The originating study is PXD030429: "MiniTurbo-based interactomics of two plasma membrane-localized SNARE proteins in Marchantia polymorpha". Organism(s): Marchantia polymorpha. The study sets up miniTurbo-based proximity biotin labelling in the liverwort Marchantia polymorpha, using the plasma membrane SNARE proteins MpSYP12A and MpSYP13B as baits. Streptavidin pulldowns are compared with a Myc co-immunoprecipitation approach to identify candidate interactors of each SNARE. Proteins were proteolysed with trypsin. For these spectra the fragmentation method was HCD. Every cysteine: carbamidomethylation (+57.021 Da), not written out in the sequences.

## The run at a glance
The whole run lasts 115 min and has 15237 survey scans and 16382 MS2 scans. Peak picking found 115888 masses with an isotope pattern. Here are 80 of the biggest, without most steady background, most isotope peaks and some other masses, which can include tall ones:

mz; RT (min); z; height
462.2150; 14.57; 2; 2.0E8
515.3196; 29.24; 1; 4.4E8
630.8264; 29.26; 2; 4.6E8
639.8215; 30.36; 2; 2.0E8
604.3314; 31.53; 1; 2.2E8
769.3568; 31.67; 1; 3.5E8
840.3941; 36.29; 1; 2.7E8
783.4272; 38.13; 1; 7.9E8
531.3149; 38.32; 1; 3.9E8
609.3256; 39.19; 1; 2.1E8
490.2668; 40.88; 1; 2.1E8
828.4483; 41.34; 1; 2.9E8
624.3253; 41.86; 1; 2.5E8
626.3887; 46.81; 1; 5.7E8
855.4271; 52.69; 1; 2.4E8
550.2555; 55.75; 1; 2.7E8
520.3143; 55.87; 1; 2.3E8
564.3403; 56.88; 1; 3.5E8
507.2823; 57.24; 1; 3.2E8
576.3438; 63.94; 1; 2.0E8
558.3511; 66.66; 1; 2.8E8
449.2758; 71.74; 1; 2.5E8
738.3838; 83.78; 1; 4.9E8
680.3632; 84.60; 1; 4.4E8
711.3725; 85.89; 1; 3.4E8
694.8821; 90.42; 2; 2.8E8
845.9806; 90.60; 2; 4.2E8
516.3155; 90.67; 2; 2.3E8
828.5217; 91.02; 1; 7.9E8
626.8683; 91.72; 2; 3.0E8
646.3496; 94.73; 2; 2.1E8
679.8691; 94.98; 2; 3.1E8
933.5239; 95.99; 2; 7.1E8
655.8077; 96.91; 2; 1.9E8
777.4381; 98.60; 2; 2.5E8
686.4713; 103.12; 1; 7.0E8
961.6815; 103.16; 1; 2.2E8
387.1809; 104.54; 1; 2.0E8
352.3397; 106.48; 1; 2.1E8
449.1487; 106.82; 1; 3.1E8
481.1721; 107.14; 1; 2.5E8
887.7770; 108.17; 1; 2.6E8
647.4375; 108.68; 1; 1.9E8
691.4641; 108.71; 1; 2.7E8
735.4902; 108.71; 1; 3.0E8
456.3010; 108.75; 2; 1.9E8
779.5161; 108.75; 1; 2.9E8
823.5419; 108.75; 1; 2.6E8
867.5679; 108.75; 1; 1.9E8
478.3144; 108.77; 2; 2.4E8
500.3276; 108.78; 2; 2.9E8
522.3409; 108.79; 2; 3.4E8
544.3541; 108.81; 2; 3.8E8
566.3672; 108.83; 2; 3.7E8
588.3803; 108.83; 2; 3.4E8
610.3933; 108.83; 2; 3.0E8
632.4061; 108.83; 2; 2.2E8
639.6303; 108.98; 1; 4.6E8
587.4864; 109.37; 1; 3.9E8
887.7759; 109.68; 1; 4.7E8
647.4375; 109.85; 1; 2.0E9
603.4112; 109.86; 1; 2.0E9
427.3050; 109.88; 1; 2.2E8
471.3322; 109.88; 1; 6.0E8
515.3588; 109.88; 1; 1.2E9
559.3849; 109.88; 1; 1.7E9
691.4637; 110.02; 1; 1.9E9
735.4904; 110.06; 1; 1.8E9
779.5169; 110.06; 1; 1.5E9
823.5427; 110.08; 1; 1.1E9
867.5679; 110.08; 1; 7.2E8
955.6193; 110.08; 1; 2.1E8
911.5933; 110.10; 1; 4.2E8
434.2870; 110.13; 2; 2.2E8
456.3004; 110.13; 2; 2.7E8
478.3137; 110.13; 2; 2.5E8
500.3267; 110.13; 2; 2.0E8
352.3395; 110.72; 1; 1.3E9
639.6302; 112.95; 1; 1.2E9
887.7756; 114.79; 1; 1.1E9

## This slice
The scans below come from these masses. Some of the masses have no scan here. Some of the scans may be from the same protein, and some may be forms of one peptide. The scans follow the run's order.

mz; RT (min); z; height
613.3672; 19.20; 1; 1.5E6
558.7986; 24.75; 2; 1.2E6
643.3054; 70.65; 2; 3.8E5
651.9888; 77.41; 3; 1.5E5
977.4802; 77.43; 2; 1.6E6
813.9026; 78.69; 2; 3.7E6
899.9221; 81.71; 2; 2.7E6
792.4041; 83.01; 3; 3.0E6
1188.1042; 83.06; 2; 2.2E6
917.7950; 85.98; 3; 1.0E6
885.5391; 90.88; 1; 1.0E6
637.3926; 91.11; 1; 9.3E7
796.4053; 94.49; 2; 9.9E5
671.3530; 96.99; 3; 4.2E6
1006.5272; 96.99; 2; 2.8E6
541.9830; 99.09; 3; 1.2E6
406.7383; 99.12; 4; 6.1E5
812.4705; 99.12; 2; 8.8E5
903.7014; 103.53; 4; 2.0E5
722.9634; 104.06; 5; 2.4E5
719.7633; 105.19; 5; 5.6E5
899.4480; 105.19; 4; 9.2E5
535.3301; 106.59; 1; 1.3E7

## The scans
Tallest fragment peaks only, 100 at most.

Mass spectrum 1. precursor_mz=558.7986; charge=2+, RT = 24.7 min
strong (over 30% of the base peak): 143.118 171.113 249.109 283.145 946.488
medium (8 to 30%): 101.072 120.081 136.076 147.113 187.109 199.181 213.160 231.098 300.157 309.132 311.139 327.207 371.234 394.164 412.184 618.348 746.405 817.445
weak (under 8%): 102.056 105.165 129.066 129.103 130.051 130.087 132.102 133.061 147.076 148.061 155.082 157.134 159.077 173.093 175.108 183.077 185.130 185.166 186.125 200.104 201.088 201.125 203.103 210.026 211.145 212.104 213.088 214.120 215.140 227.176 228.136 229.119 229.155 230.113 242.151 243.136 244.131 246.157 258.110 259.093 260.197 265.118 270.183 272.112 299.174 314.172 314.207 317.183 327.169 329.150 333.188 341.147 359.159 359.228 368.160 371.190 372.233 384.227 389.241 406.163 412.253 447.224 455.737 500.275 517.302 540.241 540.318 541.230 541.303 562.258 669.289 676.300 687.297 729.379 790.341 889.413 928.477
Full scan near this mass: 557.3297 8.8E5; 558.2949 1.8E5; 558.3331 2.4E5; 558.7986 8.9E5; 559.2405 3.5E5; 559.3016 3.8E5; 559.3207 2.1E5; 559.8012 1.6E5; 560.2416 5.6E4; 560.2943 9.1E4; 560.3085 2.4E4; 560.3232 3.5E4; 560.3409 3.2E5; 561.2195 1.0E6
Peptide call: AVEAQTQELK (0.99)
Protein: Peroxisomal membrane protein PEX14 (Mp_7g18230, A0AAF6C111)
Fragment assignments:
101.072,Q immonium
102.056,E immonium
129.103,y_1-H2O
130.087,y_1-NH3
143.118,a_2
147.113,y_1
171.113,b_2
173.093,internal EA-CO
183.077,internal EA-H2O
200.104,internal AQ
201.088,internal EA
201.125,internal VE-CO
212.104,internal QT-H2O
215.140,internal EL-CO
229.119,internal VE
230.113,internal QT
243.136,internal EL
258.110,internal QE
260.197,y_2
300.157,b_3
341.147,internal TQE-H2O
359.159,internal TQE
371.190,b_4
371.234,y_3-H2O
389.241,y_3
500.275,y_4-NH3
517.302,y_4
618.348,y_5
729.379,y_6-NH3
746.405,y_6
817.445,y_7
928.477,y_8-H2O
946.488,y_8

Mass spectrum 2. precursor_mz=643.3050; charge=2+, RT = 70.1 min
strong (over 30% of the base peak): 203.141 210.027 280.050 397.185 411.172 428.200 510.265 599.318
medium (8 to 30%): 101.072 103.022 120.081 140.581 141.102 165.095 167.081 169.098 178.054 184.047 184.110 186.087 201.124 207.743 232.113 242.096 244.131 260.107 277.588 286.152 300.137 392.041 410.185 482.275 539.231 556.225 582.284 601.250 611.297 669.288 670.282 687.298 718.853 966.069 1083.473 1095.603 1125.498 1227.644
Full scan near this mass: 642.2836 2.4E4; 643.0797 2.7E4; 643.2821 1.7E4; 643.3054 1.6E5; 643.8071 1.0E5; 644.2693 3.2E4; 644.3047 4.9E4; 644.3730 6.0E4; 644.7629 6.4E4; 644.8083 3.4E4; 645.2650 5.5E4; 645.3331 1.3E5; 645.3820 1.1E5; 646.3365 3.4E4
Peptide call: QMPAMQPGGGQLA (0.80) / other (0.20)
Protein: Peroxisomal membrane protein PEX14 (Mp_7g18230, A0AAF6C111), if the peptide is right
Fragment assignments:
101.072,a_1
141.102,internal PA-CO
169.098,internal PA
186.087,internal GQ
203.141,y_2
232.113,a_2
242.096,b_2-H2O
260.107,b_2
300.137,internal MPA
397.185,internal PGGGQ
410.185,b_4-H2O
411.172,b_4-NH3
428.200,b_4
582.284,y_7-NH3
599.318,y_7
669.288,b_6-H2O
670.282,b_6-NH3
687.298,b_6
1083.473,b_11

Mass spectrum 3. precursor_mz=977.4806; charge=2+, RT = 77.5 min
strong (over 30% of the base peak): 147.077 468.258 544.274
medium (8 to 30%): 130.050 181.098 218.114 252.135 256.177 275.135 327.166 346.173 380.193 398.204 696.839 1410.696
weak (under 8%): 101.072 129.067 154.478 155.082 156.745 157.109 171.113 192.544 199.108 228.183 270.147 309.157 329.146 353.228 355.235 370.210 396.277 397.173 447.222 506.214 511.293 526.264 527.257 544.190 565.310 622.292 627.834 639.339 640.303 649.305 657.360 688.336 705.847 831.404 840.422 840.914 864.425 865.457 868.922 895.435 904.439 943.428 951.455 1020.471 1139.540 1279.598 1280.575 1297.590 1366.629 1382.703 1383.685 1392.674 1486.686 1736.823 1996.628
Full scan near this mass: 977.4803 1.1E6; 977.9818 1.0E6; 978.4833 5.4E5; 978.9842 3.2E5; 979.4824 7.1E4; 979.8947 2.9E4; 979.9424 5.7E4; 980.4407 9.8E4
Peptide call: RVPDPPSDSSTGTLPTAGAQ (0.99)
Protein: Peroxisomal membrane protein PEX14 (Mp_7g18230, A0AAF6C111)
Fragment assignments:
101.072,Q immonium
129.067,y_1-H2O
130.050,y_1-NH3
147.077,y_1
171.113,internal PT-CO
181.098,internal PT-H2O
199.108,internal PT
218.114,y_2
228.183,a_2
252.135,internal PTA-H2O
256.177,b_2
270.147,internal PTA
275.135,y_3
327.166,internal PTAG
329.146,y_4-NH3
346.173,y_4
353.228,b_3
397.173,internal DPPS
398.204,internal PTAGA
447.222,y_5
468.258,b_4
526.264,y_6-H2O
544.274,y_6
565.310,b_5
639.339,y_7-H2O
640.303,b_13-H2O++
649.305,b_13++
657.360,y_7
696.839,b_14-H2O++
705.847,b_14++
831.404,b_17-H2O++
840.422,b_17++
864.425,b_8
868.922,b_18++
895.435,b_19-H2O++
904.439,b_19++
951.455,b_9
1020.471,b_10-H2O
1139.540,b_11
1279.598,b_13-H2O
1280.575,b_13-NH3
1297.590,b_13
1382.703,a_14
1392.674,b_14-H2O
1410.696,b_14
1486.686,y_16

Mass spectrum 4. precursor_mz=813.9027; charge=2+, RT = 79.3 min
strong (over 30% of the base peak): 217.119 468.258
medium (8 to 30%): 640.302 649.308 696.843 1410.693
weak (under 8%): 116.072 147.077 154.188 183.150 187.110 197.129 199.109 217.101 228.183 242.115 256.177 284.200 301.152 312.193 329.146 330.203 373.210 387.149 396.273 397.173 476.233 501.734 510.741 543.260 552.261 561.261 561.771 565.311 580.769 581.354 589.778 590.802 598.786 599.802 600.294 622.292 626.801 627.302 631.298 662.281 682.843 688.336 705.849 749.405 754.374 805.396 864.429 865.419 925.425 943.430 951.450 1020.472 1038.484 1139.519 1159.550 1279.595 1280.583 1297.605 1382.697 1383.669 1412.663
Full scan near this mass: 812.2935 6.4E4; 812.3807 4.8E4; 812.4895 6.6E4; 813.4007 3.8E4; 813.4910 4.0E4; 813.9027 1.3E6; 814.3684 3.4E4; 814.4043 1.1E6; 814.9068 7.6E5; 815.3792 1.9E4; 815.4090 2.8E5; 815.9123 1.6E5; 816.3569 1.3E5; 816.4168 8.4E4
Against scan 3, the neutral mass is about 327.16 Da lighter. The peaks in common include scan 3's b_5, b_8, b_9, b_11, b_13, b_13++, b_14 and b_14++. Shifted by that mass: that scan's y_6 to 217.119 (y_2 here), y_7 to 330.203 (y_3 here), y_16 to 1159.550 (y_12 here).
Peptide call: RVPDPPSDSSTGTLPT (0.99)
Protein: Peroxisomal membrane protein PEX14 (Mp_7g18230, A0AAF6C111)
Fragment assignments:
197.129,internal VP
199.109,y_2-H2O
217.119,y_2
228.183,a_2
256.177,b_2
312.193,y_3-H2O
330.203,y_3
373.210,internal TGTL
397.173,internal DPPS
468.258,b_4
476.233,b_9++
510.741,b_10-H2O++
561.261,b_11-H2O++
565.311,b_5
589.778,b_12-H2O++
598.786,b_12++
640.302,b_13-H2O++
649.308,b_13++
696.843,b_14-H2O++
705.849,b_14++
749.405,b_7
754.374,b_15++
805.396,precursor-NH3++
864.429,b_8
951.450,b_9
1020.472,b_10-H2O
1038.484,b_10
1139.519,b_11
1159.550,y_12
1279.595,b_13-H2O
1280.583,b_13-NH3
1297.605,b_13
1382.697,a_14
1410.693,b_14

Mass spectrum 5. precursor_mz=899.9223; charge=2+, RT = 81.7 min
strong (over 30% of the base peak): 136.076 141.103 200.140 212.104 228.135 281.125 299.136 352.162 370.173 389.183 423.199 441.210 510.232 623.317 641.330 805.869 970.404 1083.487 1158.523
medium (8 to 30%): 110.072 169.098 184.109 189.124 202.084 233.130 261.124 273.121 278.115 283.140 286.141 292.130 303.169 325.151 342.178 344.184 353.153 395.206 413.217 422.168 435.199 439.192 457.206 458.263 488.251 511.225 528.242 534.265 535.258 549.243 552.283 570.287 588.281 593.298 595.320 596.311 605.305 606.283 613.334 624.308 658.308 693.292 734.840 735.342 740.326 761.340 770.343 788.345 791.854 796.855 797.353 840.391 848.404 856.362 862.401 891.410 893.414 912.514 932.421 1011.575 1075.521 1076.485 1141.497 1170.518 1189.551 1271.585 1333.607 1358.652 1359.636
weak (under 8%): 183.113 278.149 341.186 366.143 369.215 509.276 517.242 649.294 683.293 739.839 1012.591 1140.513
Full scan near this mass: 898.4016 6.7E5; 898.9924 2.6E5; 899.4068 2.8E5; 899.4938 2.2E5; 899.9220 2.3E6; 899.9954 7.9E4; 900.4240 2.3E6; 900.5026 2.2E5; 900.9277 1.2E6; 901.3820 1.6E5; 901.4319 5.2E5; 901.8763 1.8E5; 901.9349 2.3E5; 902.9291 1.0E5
Peptide call: APNSASIPEHANGSYNLG (0.99)
Protein: Peroxisomal membrane protein PEX14 (Mp_7g18230, A0AAF6C111)
Fragment assignments:
110.072,H immonium
136.076,Y immonium
141.103,a_2
169.098,b_2
184.109,internal PN-CO
189.124,y_2
200.140,internal NL-CO
202.084,internal NS
212.104,internal PN
228.135,internal NL
273.121,internal NSA
278.115,internal YN
281.125,internal PNS-H2O
283.140,b_3
286.141,y_3-NH3
299.136,internal PNS
303.169,y_3
342.178,a_4
352.162,b_4-H2O
369.215,internal ASIP
370.173,b_4
413.217,a_5
422.168,internal NGSY
423.199,b_5-H2O
435.199,internal PEHA
441.210,b_5
457.206,internal PNSAS
510.232,b_6-H2O
528.242,b_6
535.258,y_5-H2O
549.243,internal PEHAN
570.287,internal PNSASI
613.334,a_7
623.317,b_7-H2O
624.308,b_7-NH3
641.330,b_7
658.308,b_14-H2O++
739.839,b_15-H2O++
740.326,b_15-NH3++
796.855,b_16-H2O++
797.353,b_16-NH3++
805.869,b_16++
862.401,b_17++
891.410,precursor-NH3++
932.421,y_9
1075.521,b_11
1140.513,y_11-H2O
1141.497,y_11-NH3
1158.523,y_11
1189.551,b_12
1271.585,y_12
1333.607,b_14
1358.652,y_13

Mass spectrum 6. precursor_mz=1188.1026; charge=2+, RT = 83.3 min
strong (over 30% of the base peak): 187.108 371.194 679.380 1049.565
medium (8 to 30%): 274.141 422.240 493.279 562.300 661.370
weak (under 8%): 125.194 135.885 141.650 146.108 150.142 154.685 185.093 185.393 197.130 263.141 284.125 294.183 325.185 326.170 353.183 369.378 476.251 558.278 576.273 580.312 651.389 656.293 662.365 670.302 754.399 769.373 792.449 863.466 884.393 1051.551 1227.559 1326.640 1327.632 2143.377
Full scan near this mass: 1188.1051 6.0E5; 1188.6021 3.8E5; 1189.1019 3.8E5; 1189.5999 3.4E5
Peptide call: ITEVDPVTENEVPPVQASVPSPA (0.90)
Protein: Peroxisomal membrane protein PEX14 (Mp_7g18230, A0AAF6C111)
Fragment assignments:
185.093,internal PS
187.108,y_2
197.130,b_2-H2O
274.141,y_3
294.183,internal VPP
326.170,b_3-H2O
353.183,y_4-H2O
371.194,y_4
422.240,internal PPVQ
493.279,internal PPVQA
558.278,b_5
580.312,internal PPVQAS
670.302,internal PVTENE
754.399,b_7
1049.565,y_11
1326.640,b_12
1327.632,b_12 isotope

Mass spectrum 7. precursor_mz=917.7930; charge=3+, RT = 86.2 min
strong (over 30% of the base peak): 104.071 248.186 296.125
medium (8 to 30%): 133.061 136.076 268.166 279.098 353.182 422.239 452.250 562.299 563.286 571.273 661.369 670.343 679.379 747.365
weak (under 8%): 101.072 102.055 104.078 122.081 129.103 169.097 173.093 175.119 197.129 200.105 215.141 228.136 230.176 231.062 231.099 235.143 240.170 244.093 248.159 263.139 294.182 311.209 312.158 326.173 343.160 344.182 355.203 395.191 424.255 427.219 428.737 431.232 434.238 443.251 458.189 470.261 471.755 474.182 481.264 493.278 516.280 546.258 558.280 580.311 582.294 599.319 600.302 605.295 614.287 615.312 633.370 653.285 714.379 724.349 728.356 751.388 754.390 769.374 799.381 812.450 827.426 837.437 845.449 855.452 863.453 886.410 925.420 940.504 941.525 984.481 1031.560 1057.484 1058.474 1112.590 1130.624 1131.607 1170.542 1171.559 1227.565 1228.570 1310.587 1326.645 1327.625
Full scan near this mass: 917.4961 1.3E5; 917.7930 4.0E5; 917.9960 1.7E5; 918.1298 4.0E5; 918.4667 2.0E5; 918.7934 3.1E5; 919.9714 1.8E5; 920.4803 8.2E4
Relative to scan 6, the neutral mass is about 376.17 Da heavier. Recurring here: scan 6's b_5, b_7 and b_12. Moved by the same mass: scan 6's y_2 to 563.286 (y_5 here), y_4 to 747.365 (y_7 here).
Peptide call: ITEVDPVTENEVPPVQASVPSPAVYN (0.99)
Protein: Peroxisomal membrane protein PEX14 (Mp_7g18230, A0AAF6C111)
Fragment assignments:
101.072,Q immonium
102.055,E immonium
133.061,y_1
136.076,Y immonium
197.129,b_2-H2O
215.141,b_2
268.166,internal PAV
279.098,y_2-NH3
294.182,internal VPP
296.125,y_2
312.158,internal VDP
326.173,b_3-H2O
343.160,internal NEV
344.182,b_3
353.182,internal PSPA
395.191,y_3
422.239,internal PPVQ
427.219,internal PVTE
431.232,internal PAVY
443.251,b_4
452.250,internal PSPAV
474.182,internal TENE
493.278,internal PPVQA
546.258,y_5-NH3
558.280,b_5
563.286,y_5
580.311,internal PPVQAS
615.312,internal PSPAVY
747.365,y_7
754.390,b_7
837.437,b_8-H2O
855.452,b_8
984.481,b_9
1227.565,b_11
1228.570,b_11 isotope
1326.645,b_12

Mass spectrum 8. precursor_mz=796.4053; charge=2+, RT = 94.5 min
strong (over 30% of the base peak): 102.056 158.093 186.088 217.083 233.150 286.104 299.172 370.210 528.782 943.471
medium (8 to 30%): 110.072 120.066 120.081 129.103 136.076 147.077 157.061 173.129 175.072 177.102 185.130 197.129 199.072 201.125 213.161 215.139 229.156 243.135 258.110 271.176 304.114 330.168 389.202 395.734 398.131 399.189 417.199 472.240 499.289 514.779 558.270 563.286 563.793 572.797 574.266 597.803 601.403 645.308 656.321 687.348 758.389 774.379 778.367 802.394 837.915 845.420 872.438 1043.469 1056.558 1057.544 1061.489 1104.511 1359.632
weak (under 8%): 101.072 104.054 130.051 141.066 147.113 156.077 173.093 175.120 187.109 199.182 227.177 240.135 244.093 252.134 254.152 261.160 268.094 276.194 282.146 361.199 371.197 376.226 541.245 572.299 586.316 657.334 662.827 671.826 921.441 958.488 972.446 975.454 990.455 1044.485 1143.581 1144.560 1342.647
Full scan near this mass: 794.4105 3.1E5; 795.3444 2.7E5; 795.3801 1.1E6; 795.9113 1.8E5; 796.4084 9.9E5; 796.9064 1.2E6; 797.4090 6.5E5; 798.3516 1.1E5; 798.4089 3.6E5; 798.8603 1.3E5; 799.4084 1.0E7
Peptide call: NALAGMKDAALSSEIT (0.99)
Protein: Peroxisomal membrane protein PEX14 (Mp_7g18230, A0AAF6C111)
Fragment assignments:
102.056,y_1-H2O
104.054,M immonium
120.066,y_1
147.077,internal SS-CO
157.061,internal SS-H2O
158.093,a_2
173.129,internal LS-CO
175.072,internal SS
185.130,internal AL
186.088,b_2
199.072,internal SE-H2O
201.125,internal LS
215.139,y_2-H2O
217.083,internal SE
233.150,y_2
243.135,internal EI
258.110,internal DAA
271.176,a_3
282.146,b_3-NH3
286.104,internal SSE-H2O
299.172,b_3
304.114,internal SSE
330.168,internal SEI
370.210,b_4
371.197,internal DAAL
417.199,internal LSSE
472.240,b_10++
528.782,b_11++
541.245,b_6-NH3
558.270,b_6
563.286,b_12-H2O++
563.793,b_12-H2O++ isotope
572.299,b_12++
572.797,b_12++ isotope
671.826,b_14-NH3++
872.438,b_9
943.471,b_10
1056.558,b_11
1143.581,b_12
1342.647,b_14-NH3

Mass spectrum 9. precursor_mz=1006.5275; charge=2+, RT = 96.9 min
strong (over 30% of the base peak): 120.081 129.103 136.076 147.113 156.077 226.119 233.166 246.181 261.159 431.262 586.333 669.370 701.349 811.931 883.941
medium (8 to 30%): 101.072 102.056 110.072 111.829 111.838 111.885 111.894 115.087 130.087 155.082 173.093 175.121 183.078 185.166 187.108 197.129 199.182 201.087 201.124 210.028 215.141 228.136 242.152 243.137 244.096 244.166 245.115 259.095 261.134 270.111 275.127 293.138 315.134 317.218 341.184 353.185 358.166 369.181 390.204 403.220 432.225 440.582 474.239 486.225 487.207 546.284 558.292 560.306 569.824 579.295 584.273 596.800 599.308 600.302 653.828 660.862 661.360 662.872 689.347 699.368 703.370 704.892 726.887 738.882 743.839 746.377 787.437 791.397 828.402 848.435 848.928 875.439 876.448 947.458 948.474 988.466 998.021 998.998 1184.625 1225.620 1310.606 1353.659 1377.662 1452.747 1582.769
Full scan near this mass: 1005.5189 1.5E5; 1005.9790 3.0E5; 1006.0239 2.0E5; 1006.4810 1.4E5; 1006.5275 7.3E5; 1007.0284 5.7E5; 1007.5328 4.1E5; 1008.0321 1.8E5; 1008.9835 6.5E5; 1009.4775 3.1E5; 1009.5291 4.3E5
Peptide call: FIEPQPIREDQVENAVK (0.99)
Protein: Peroxisomal membrane protein PEX14 (Mp_7g18230, A0AAF6C111)
Fragment assignments:
101.072,Q immonium
102.056,E immonium
120.081,F immonium
129.103,y_1-H2O
130.087,y_1-NH3
147.113,y_1
233.166,a_2
246.181,y_2
261.159,b_2
317.218,y_3
390.204,b_3
431.262,y_4
560.306,y_5
699.368,y_12++
726.887,b_12++
787.437,y_7
791.397,b_13++
811.931,y_14++
848.435,b_14++
875.439,b_15-NH3++
876.448,y_15++
883.941,b_15++
998.021,precursor-NH3++
1225.620,b_10
1353.659,b_11
1452.747,b_12

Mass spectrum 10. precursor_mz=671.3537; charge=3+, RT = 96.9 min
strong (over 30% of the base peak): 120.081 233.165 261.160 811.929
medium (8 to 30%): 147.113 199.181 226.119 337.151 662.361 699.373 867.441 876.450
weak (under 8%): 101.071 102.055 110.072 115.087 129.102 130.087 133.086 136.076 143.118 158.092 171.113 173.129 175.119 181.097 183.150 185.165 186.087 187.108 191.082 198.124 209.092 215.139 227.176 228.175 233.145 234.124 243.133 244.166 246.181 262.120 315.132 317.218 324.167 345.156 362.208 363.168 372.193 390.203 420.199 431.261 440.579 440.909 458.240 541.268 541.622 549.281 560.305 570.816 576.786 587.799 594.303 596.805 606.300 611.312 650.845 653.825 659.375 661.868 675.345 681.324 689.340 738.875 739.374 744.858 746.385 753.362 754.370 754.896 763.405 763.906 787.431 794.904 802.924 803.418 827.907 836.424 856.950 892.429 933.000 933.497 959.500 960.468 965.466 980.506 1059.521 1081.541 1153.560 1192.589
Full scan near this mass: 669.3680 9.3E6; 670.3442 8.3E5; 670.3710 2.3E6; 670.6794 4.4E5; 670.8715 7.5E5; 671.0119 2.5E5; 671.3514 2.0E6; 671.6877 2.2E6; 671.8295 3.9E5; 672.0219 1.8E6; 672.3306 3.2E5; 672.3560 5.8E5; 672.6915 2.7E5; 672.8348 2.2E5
Same neutral mass as scan 9, in a different charge state and at about the same time. Shared peaks include that scan's y_2, y_3, y_4, y_5, y_7, y_12++, y_14++ and y_15++.
Peptide call: FIEPQPIREDQVENAVK (0.99)
Protein: Peroxisomal membrane protein PEX14 (Mp_7g18230, A0AAF6C111)
Fragment assignments:
101.071,Q immonium
102.055,E immonium
120.081,F immonium
129.102,y_1-H2O
130.087,y_1-NH3
143.118,internal AV-CO
147.113,y_1
158.092,internal NA-CO
171.113,internal AV
186.087,internal NA
198.124,internal PQ-CO
215.139,internal IE-CO
226.119,internal PQ
233.165,a_2
243.133,internal IE
246.181,y_2
261.160,b_2
315.132,internal ENA
317.218,y_3
362.208,a_3
372.193,b_3-H2O
390.203,b_3
431.261,y_4
541.622,y_14+++
560.305,y_5
594.303,y_10++
611.312,internal PIRED
650.845,y_11++
659.375,y_6
699.373,y_12++
739.374,internal PIREDQ
754.896,y_13-NH3++
763.405,y_13++
763.906,y_13++ isotope
787.431,y_7
802.924,y_14-H2O++
803.418,y_14-NH3++
811.929,y_14++
867.441,y_15-H2O++
876.450,y_15++
933.000,y_16++
933.497,y_16++ isotope

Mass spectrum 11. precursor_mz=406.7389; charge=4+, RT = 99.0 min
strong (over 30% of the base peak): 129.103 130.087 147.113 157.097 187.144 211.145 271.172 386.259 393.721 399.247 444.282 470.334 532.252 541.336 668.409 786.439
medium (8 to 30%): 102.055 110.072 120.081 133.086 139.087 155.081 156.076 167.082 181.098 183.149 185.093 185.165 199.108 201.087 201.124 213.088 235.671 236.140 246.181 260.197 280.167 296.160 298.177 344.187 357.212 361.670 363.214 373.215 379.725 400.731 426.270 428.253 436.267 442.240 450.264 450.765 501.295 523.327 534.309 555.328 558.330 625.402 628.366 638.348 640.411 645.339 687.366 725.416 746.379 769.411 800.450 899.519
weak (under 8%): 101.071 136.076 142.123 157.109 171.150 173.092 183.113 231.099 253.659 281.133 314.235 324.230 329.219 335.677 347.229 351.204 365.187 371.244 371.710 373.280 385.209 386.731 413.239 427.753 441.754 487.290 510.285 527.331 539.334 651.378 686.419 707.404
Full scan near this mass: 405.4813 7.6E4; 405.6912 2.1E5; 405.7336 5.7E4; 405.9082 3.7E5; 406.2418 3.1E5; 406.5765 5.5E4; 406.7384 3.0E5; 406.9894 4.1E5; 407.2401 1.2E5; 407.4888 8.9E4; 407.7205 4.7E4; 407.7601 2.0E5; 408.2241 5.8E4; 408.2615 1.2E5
Peptide call: KKTEAEVLPSPPTVK (0.99)
Protein: Peroxisomal membrane protein PEX14 (Mp_7g18230, A0AAF6C111)
Fragment assignments:
102.055,E immonium
129.103,b_2++
130.087,y_1-NH3
147.113,y_1
157.097,internal PS-CO
167.082,internal PS-H2O
173.092,internal EA-CO
181.098,internal PT-H2O
183.113,internal TV-H2O
183.149,internal LP-CO
185.093,internal PS
199.108,internal PT
201.087,internal EA
201.124,internal TV
211.145,internal LP
213.088,internal TE-H2O
231.099,internal TE
246.181,y_2
271.172,y_5++
280.167,internal LPS-H2O
296.160,internal PPT
298.177,internal LPS
329.219,y_3-H2O
335.677,b_6-NH3++
344.187,b_6++
347.229,y_3
363.214,y_7++
385.209,b_7-NH3++
393.721,b_7++
413.239,internal AEVL
426.270,y_4-H2O
441.754,b_8-NH3++
444.282,y_4
450.264,b_8++
487.290,b_4
523.327,y_5-H2O
541.336,y_5
558.330,b_5
628.366,y_6
687.366,b_6
707.404,y_7-H2O
725.416,y_7
769.411,b_7-NH3
786.439,b_7
899.519,b_8

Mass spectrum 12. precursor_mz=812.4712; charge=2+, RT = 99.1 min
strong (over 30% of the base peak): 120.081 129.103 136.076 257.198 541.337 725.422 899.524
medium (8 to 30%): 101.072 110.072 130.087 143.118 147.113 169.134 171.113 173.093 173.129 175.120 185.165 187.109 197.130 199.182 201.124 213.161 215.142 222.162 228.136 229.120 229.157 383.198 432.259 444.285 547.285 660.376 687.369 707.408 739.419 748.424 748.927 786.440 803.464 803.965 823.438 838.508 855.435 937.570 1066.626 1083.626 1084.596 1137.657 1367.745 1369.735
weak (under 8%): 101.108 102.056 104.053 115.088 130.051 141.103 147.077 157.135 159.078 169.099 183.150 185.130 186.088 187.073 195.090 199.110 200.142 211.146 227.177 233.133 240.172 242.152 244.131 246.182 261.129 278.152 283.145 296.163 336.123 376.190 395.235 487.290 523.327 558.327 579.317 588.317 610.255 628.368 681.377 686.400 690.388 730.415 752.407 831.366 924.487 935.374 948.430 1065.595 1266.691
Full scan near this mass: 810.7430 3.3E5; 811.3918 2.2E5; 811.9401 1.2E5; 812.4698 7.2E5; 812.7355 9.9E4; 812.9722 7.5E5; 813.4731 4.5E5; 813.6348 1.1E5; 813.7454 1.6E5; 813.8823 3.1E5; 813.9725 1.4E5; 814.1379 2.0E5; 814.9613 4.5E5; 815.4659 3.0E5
The same neutral mass as scan 11, in a different charge state and at about the same time. Shared peaks include that scan's b_7, b_8, y_1, y_2, y_4, y_5, y_6 and y_7.
Peptide call: KKTEAEVLPSPPTVK (0.99)
Protein: Peroxisomal membrane protein PEX14 (Mp_7g18230, A0AAF6C111)
Fragment assignments:
101.108,a_1
102.056,E immonium
129.103,y_1-H2O
130.087,y_1-NH3
147.113,y_1
171.113,internal PT-CO
173.129,internal TV-CO
183.150,internal LP-CO
185.165,internal VL-CO
199.110,internal PT
201.124,internal TV
211.146,internal LP
213.161,internal VL
229.120,internal EV
229.157,y_2-NH3
240.172,b_2-NH3
246.182,y_2
257.198,b_2
278.152,internal PPT-H2O
296.163,internal PPT
444.285,y_4
487.290,b_4
523.327,y_5-H2O
541.337,y_5
558.327,b_5
579.317,internal PSPPTV
628.368,y_6
681.377,b_13-NH3++
687.369,b_6
707.408,y_7-H2O
725.422,y_7
730.415,b_14-H2O++
739.419,b_14++
748.424,y_14++
748.927,y_14++ isotope
786.440,b_7
803.464,precursor-H2O++
803.965,precursor-NH3++
838.508,y_8
899.524,b_8
937.570,y_9
1065.595,b_10-H2O
1066.626,y_10
1137.657,y_11
1266.691,y_12
1367.745,y_13

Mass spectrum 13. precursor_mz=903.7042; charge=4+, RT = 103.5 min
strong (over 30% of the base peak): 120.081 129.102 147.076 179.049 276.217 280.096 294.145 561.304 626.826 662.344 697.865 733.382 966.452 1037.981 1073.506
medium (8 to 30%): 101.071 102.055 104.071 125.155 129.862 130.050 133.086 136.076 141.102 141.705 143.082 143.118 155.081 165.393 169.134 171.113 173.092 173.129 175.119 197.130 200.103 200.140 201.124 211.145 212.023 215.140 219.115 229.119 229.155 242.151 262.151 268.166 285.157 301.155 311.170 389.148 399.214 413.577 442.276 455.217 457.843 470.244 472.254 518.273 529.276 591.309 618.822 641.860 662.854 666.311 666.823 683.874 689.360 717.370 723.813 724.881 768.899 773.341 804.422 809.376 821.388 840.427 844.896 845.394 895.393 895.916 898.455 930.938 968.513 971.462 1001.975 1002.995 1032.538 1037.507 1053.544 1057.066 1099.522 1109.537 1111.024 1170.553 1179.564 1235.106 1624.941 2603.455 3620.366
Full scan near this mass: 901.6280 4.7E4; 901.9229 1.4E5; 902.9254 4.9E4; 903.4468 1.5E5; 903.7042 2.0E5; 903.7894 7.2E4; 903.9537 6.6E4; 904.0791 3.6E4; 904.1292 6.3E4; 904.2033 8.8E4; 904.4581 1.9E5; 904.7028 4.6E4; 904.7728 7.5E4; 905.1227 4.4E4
Peptide call: KLNPVEEATAQAAAAAAAAATAATQM(+15.99)AGAMQEIAHSR selected as M+2 (0.99)
Protein: Peroxisomal membrane protein PEX14 (Mp_7g18230, A0AAF6C111)
Fragment assignments:
101.071,Q immonium
102.055,E immonium
175.119,y_1
200.103,internal AGA
262.151,y_2
268.166,b_5-NH3++
285.157,internal AAAA
311.170,internal NPV
389.148,internal MQE
399.214,y_3
470.244,y_4
518.273,b_10-H2O++
591.309,b_11++
626.826,b_12++
662.344,b_13++
689.360,b_14-NH3++
697.865,b_14++
724.881,b_15-NH3++
733.382,b_15++
768.899,b_16++
804.422,b_17++
809.376,y_15++
840.427,y_7
844.896,y_16++
845.394,y_16++ isotope
930.938,y_18++
966.452,y_19++
971.462,y_8
1001.975,y_20++
1032.538,b_23++
1037.507,y_21++
1053.544,b_10
1099.522,y_10
1170.553,y_11
1179.564,y_25++

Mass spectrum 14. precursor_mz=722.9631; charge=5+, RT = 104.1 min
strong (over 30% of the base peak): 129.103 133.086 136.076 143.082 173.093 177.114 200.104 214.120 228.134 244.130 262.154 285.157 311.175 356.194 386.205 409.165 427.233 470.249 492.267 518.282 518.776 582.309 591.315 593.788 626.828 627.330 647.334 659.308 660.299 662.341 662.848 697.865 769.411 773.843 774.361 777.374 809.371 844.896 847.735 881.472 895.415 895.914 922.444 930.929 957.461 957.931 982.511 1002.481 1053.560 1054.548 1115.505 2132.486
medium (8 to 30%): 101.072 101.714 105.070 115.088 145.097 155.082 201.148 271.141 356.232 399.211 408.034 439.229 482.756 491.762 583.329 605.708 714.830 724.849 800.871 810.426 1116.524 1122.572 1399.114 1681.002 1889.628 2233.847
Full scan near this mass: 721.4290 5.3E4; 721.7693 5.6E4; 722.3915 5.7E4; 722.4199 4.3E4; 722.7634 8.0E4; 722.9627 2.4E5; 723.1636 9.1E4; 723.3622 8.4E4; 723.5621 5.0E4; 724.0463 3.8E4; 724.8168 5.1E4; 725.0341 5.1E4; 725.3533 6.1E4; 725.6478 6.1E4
Peptide call: KLNPVEEATAQAAAAAAAAATAATQMAGAM(+15.99)QEIAHSR selected as M+1 (0.98)
Protein: Peroxisomal membrane protein PEX14 (Mp_7g18230, A0AAF6C111)
Fragment assignments:
101.072,Q immonium
200.104,internal AGA
214.120,internal AAA
244.130,internal ATA
262.154,y_2
271.141,internal AQA
285.157,internal AAAA
356.232,b_3
399.211,y_3
470.249,y_4
482.756,b_9-H2O++
491.762,b_9++
492.267,b_9++ isotope
518.282,b_10-H2O++
518.776,b_10-NH3++
582.309,b_11-H2O++
583.329,y_5
591.315,b_11++
593.788,y_11++
626.828,b_12++
627.330,b_12++ isotope
659.308,y_12++
662.341,b_13++
662.848,b_13++ isotope
697.865,b_14++
714.830,y_13-NH3++
777.374,y_15-CH4SO++
800.871,y_15-NH3++
809.371,y_15++
810.426,b_7
844.896,y_16++
881.472,b_8
895.415,y_17++
895.914,y_17++ isotope
930.929,y_18++
957.461,y_19-H2O++
957.931,y_19-NH3++
982.511,b_9
1053.560,b_10
1115.505,y_10

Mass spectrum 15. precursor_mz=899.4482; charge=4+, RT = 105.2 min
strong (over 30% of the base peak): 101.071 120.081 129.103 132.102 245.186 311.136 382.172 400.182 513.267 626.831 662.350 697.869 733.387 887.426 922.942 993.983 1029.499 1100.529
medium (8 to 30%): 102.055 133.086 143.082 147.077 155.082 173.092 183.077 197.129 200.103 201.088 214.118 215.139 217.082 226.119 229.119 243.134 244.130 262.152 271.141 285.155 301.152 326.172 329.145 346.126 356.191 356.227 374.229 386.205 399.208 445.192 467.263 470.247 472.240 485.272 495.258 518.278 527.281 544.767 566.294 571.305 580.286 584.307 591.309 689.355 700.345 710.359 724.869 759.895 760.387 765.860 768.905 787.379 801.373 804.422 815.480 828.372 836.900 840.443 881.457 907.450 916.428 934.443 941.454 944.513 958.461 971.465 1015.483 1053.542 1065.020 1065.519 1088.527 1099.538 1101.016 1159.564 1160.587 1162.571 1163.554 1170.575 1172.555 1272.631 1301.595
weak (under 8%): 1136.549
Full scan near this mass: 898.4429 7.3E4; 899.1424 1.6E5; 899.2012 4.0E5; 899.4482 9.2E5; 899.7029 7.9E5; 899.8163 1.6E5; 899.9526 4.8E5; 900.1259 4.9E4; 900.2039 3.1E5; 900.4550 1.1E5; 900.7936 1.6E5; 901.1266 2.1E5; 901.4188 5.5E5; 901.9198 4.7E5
Peptide call: KLNPVEEATAQAAAAAAAAATAATQMAGAMQEIAHSR selected as M+1 (0.99)
Protein: Peroxisomal membrane protein PEX14 (Mp_7g18230, A0AAF6C111)
Fragment assignments:
101.071,Q immonium
102.055,E immonium
200.103,internal AGA
214.118,internal AAA
226.119,internal ATA-H2O
244.130,internal ATA
262.152,y_2
271.141,internal AQA
285.155,internal AAAA
301.152,internal TAQ
326.172,internal PVE
356.227,b_3
399.208,y_3
470.247,y_4
518.278,b_10-H2O++
527.281,b_10++
566.294,y_5-NH3
591.309,b_11++
626.831,b_12++
662.350,b_13++
689.355,b_14-NH3++
697.869,b_14++
710.359,y_22+++
724.869,b_15-NH3++
733.387,b_15++
759.895,b_16-H2O++
760.387,b_16-NH3++
765.860,y_14++
768.905,b_16++
801.373,y_15++
804.422,b_17++
828.372,y_16-NH3++
836.900,y_16++
840.443,y_7
881.457,b_8
887.426,y_17++
922.942,y_18++
958.461,y_19++
971.465,y_8
993.983,y_20++
1029.499,y_21++
1053.542,b_10
1065.020,y_22++
1065.519,y_22++ isotope
1099.538,y_10
1100.529,y_23++
1162.571,y_25-H2O++
1170.575,y_11
1301.595,y_12

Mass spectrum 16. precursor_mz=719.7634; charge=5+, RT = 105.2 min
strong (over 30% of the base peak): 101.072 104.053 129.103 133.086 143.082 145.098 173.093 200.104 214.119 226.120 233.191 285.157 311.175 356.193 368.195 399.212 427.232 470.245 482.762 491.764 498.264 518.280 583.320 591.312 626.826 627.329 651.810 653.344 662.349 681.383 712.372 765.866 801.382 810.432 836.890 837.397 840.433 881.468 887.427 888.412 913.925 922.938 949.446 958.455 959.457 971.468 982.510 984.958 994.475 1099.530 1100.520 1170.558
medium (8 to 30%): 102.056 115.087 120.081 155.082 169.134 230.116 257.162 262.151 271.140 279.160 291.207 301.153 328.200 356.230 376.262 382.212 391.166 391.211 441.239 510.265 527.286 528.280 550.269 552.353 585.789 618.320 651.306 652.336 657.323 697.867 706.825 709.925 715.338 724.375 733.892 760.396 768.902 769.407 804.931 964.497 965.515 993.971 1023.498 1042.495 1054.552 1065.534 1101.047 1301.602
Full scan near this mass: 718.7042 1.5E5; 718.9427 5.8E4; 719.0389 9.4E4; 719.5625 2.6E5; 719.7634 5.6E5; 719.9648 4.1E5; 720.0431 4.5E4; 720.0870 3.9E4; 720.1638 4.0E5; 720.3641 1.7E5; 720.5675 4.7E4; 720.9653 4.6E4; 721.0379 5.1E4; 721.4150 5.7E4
Peptide call: KLNPVEEATAQAAAAAAAAATAATQMAGAMQEIAHSR selected as M+1 (0.99)
Protein: Peroxisomal membrane protein PEX14 (Mp_7g18230, A0AAF6C111)
Fragment assignments:
101.072,Q immonium
102.056,E immonium
104.053,M immonium
115.087,internal AA-CO
143.082,internal AA
145.098,internal AT-CO
155.082,internal AT-H2O
173.093,internal AT
200.104,internal AQ
214.119,internal AAA
262.151,y_2
271.140,internal AQA
285.157,internal AAAA
301.153,internal TAQ
356.230,b_3
399.212,y_3
441.239,b_8++
470.245,y_4
482.762,b_9-H2O++
491.764,b_9++
518.280,b_10-H2O++
527.286,b_10++
550.269,y_10++
552.353,b_5
583.320,y_5
585.789,y_11++
591.312,b_11++
618.320,b_12-NH3++
626.826,b_12++
627.329,b_12++ isotope
651.306,y_12++
651.810,y_12++ isotope
653.344,b_13-H2O++
662.349,b_13++
681.383,b_6
697.867,b_14++
706.825,y_13-NH3++
712.372,y_6
715.338,y_13++
724.375,b_15-H2O++
760.396,b_16-NH3++
765.866,y_14++
768.902,b_16++
769.407,b_16++ isotope
801.382,y_15++
810.432,b_7
836.890,y_16++
837.397,y_16++ isotope
840.433,y_7
881.468,b_8
887.427,y_17++
913.925,y_18-H2O++
922.938,y_18++
949.446,y_19-H2O++
958.455,y_19++
964.497,b_9-H2O
971.468,y_8
982.510,b_9
984.958,y_20-H2O++
993.971,y_20++
994.475,y_20++ isotope
1042.495,y_9
1099.530,y_10
1100.520,y_23++
1170.558,y_11
1301.602,y_12

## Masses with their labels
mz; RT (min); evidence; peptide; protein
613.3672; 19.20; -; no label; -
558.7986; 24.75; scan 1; AVEAQTQELK; Peroxisomal membrane protein PEX14 (A0AAF6C111)
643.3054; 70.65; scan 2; QMPAMQPGGGQLA (uncertain); Peroxisomal membrane protein PEX14 (A0AAF6C111), if the peptide is right
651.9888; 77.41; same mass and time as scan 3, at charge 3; RVPDPPSDSSTGTLPTAGAQ; Peroxisomal membrane protein PEX14 (A0AAF6C111)
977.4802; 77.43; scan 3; RVPDPPSDSSTGTLPTAGAQ; Peroxisomal membrane protein PEX14 (A0AAF6C111)
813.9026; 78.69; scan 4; RVPDPPSDSSTGTLPT; Peroxisomal membrane protein PEX14 (A0AAF6C111)
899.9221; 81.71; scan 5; APNSASIPEHANGSYNLG; Peroxisomal membrane protein PEX14 (A0AAF6C111)
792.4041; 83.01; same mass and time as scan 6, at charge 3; ITEVDPVTENEVPPVQASVPSPA; Peroxisomal membrane protein PEX14 (A0AAF6C111)
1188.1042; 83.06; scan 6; ITEVDPVTENEVPPVQASVPSPA; Peroxisomal membrane protein PEX14 (A0AAF6C111)
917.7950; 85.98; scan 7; ITEVDPVTENEVPPVQASVPSPAVYN; Peroxisomal membrane protein PEX14 (A0AAF6C111)
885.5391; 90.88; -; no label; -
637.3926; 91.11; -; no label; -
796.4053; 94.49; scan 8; NALAGMKDAALSSEIT; Peroxisomal membrane protein PEX14 (A0AAF6C111)
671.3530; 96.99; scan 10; FIEPQPIREDQVENAVK; Peroxisomal membrane protein PEX14 (A0AAF6C111)
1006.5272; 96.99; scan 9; FIEPQPIREDQVENAVK; Peroxisomal membrane protein PEX14 (A0AAF6C111)
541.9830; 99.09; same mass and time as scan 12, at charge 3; KKTEAEVLPSPPTVK; Peroxisomal membrane protein PEX14 (A0AAF6C111)
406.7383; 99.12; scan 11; KKTEAEVLPSPPTVK; Peroxisomal membrane protein PEX14 (A0AAF6C111)
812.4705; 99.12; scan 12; KKTEAEVLPSPPTVK; Peroxisomal membrane protein PEX14 (A0AAF6C111)
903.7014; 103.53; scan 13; KLNPVEEATAQAAAAAAAAATAATQM(+15.99)AGAMQEIAHSR selected as M+2; Peroxisomal membrane protein PEX14 (A0AAF6C111)
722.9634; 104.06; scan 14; KLNPVEEATAQAAAAAAAAATAATQMAGAM(+15.99)QEIAHSR selected as M+1; Peroxisomal membrane protein PEX14 (A0AAF6C111)
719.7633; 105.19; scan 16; KLNPVEEATAQAAAAAAAAATAATQMAGAMQEIAHSR selected as M+1; Peroxisomal membrane protein PEX14 (A0AAF6C111)
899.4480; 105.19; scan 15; KLNPVEEATAQAAAAAAAAATAATQMAGAMQEIAHSR selected as M+1; Peroxisomal membrane protein PEX14 (A0AAF6C111)
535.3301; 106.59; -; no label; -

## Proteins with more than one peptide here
- Scans 1, 3, 4, 5, 6, 7, 8, 9, 10, 11, 12, 13, 14, 15 and 16: 10 peptides of Peroxisomal membrane protein PEX14 (Mp_7g18230, A0AAF6C111). These scans cover residues 43-59, 94-113, 194-230, 243-268, 312-329 and 455-495 of its 610 residues. Scan 2 may belong here too.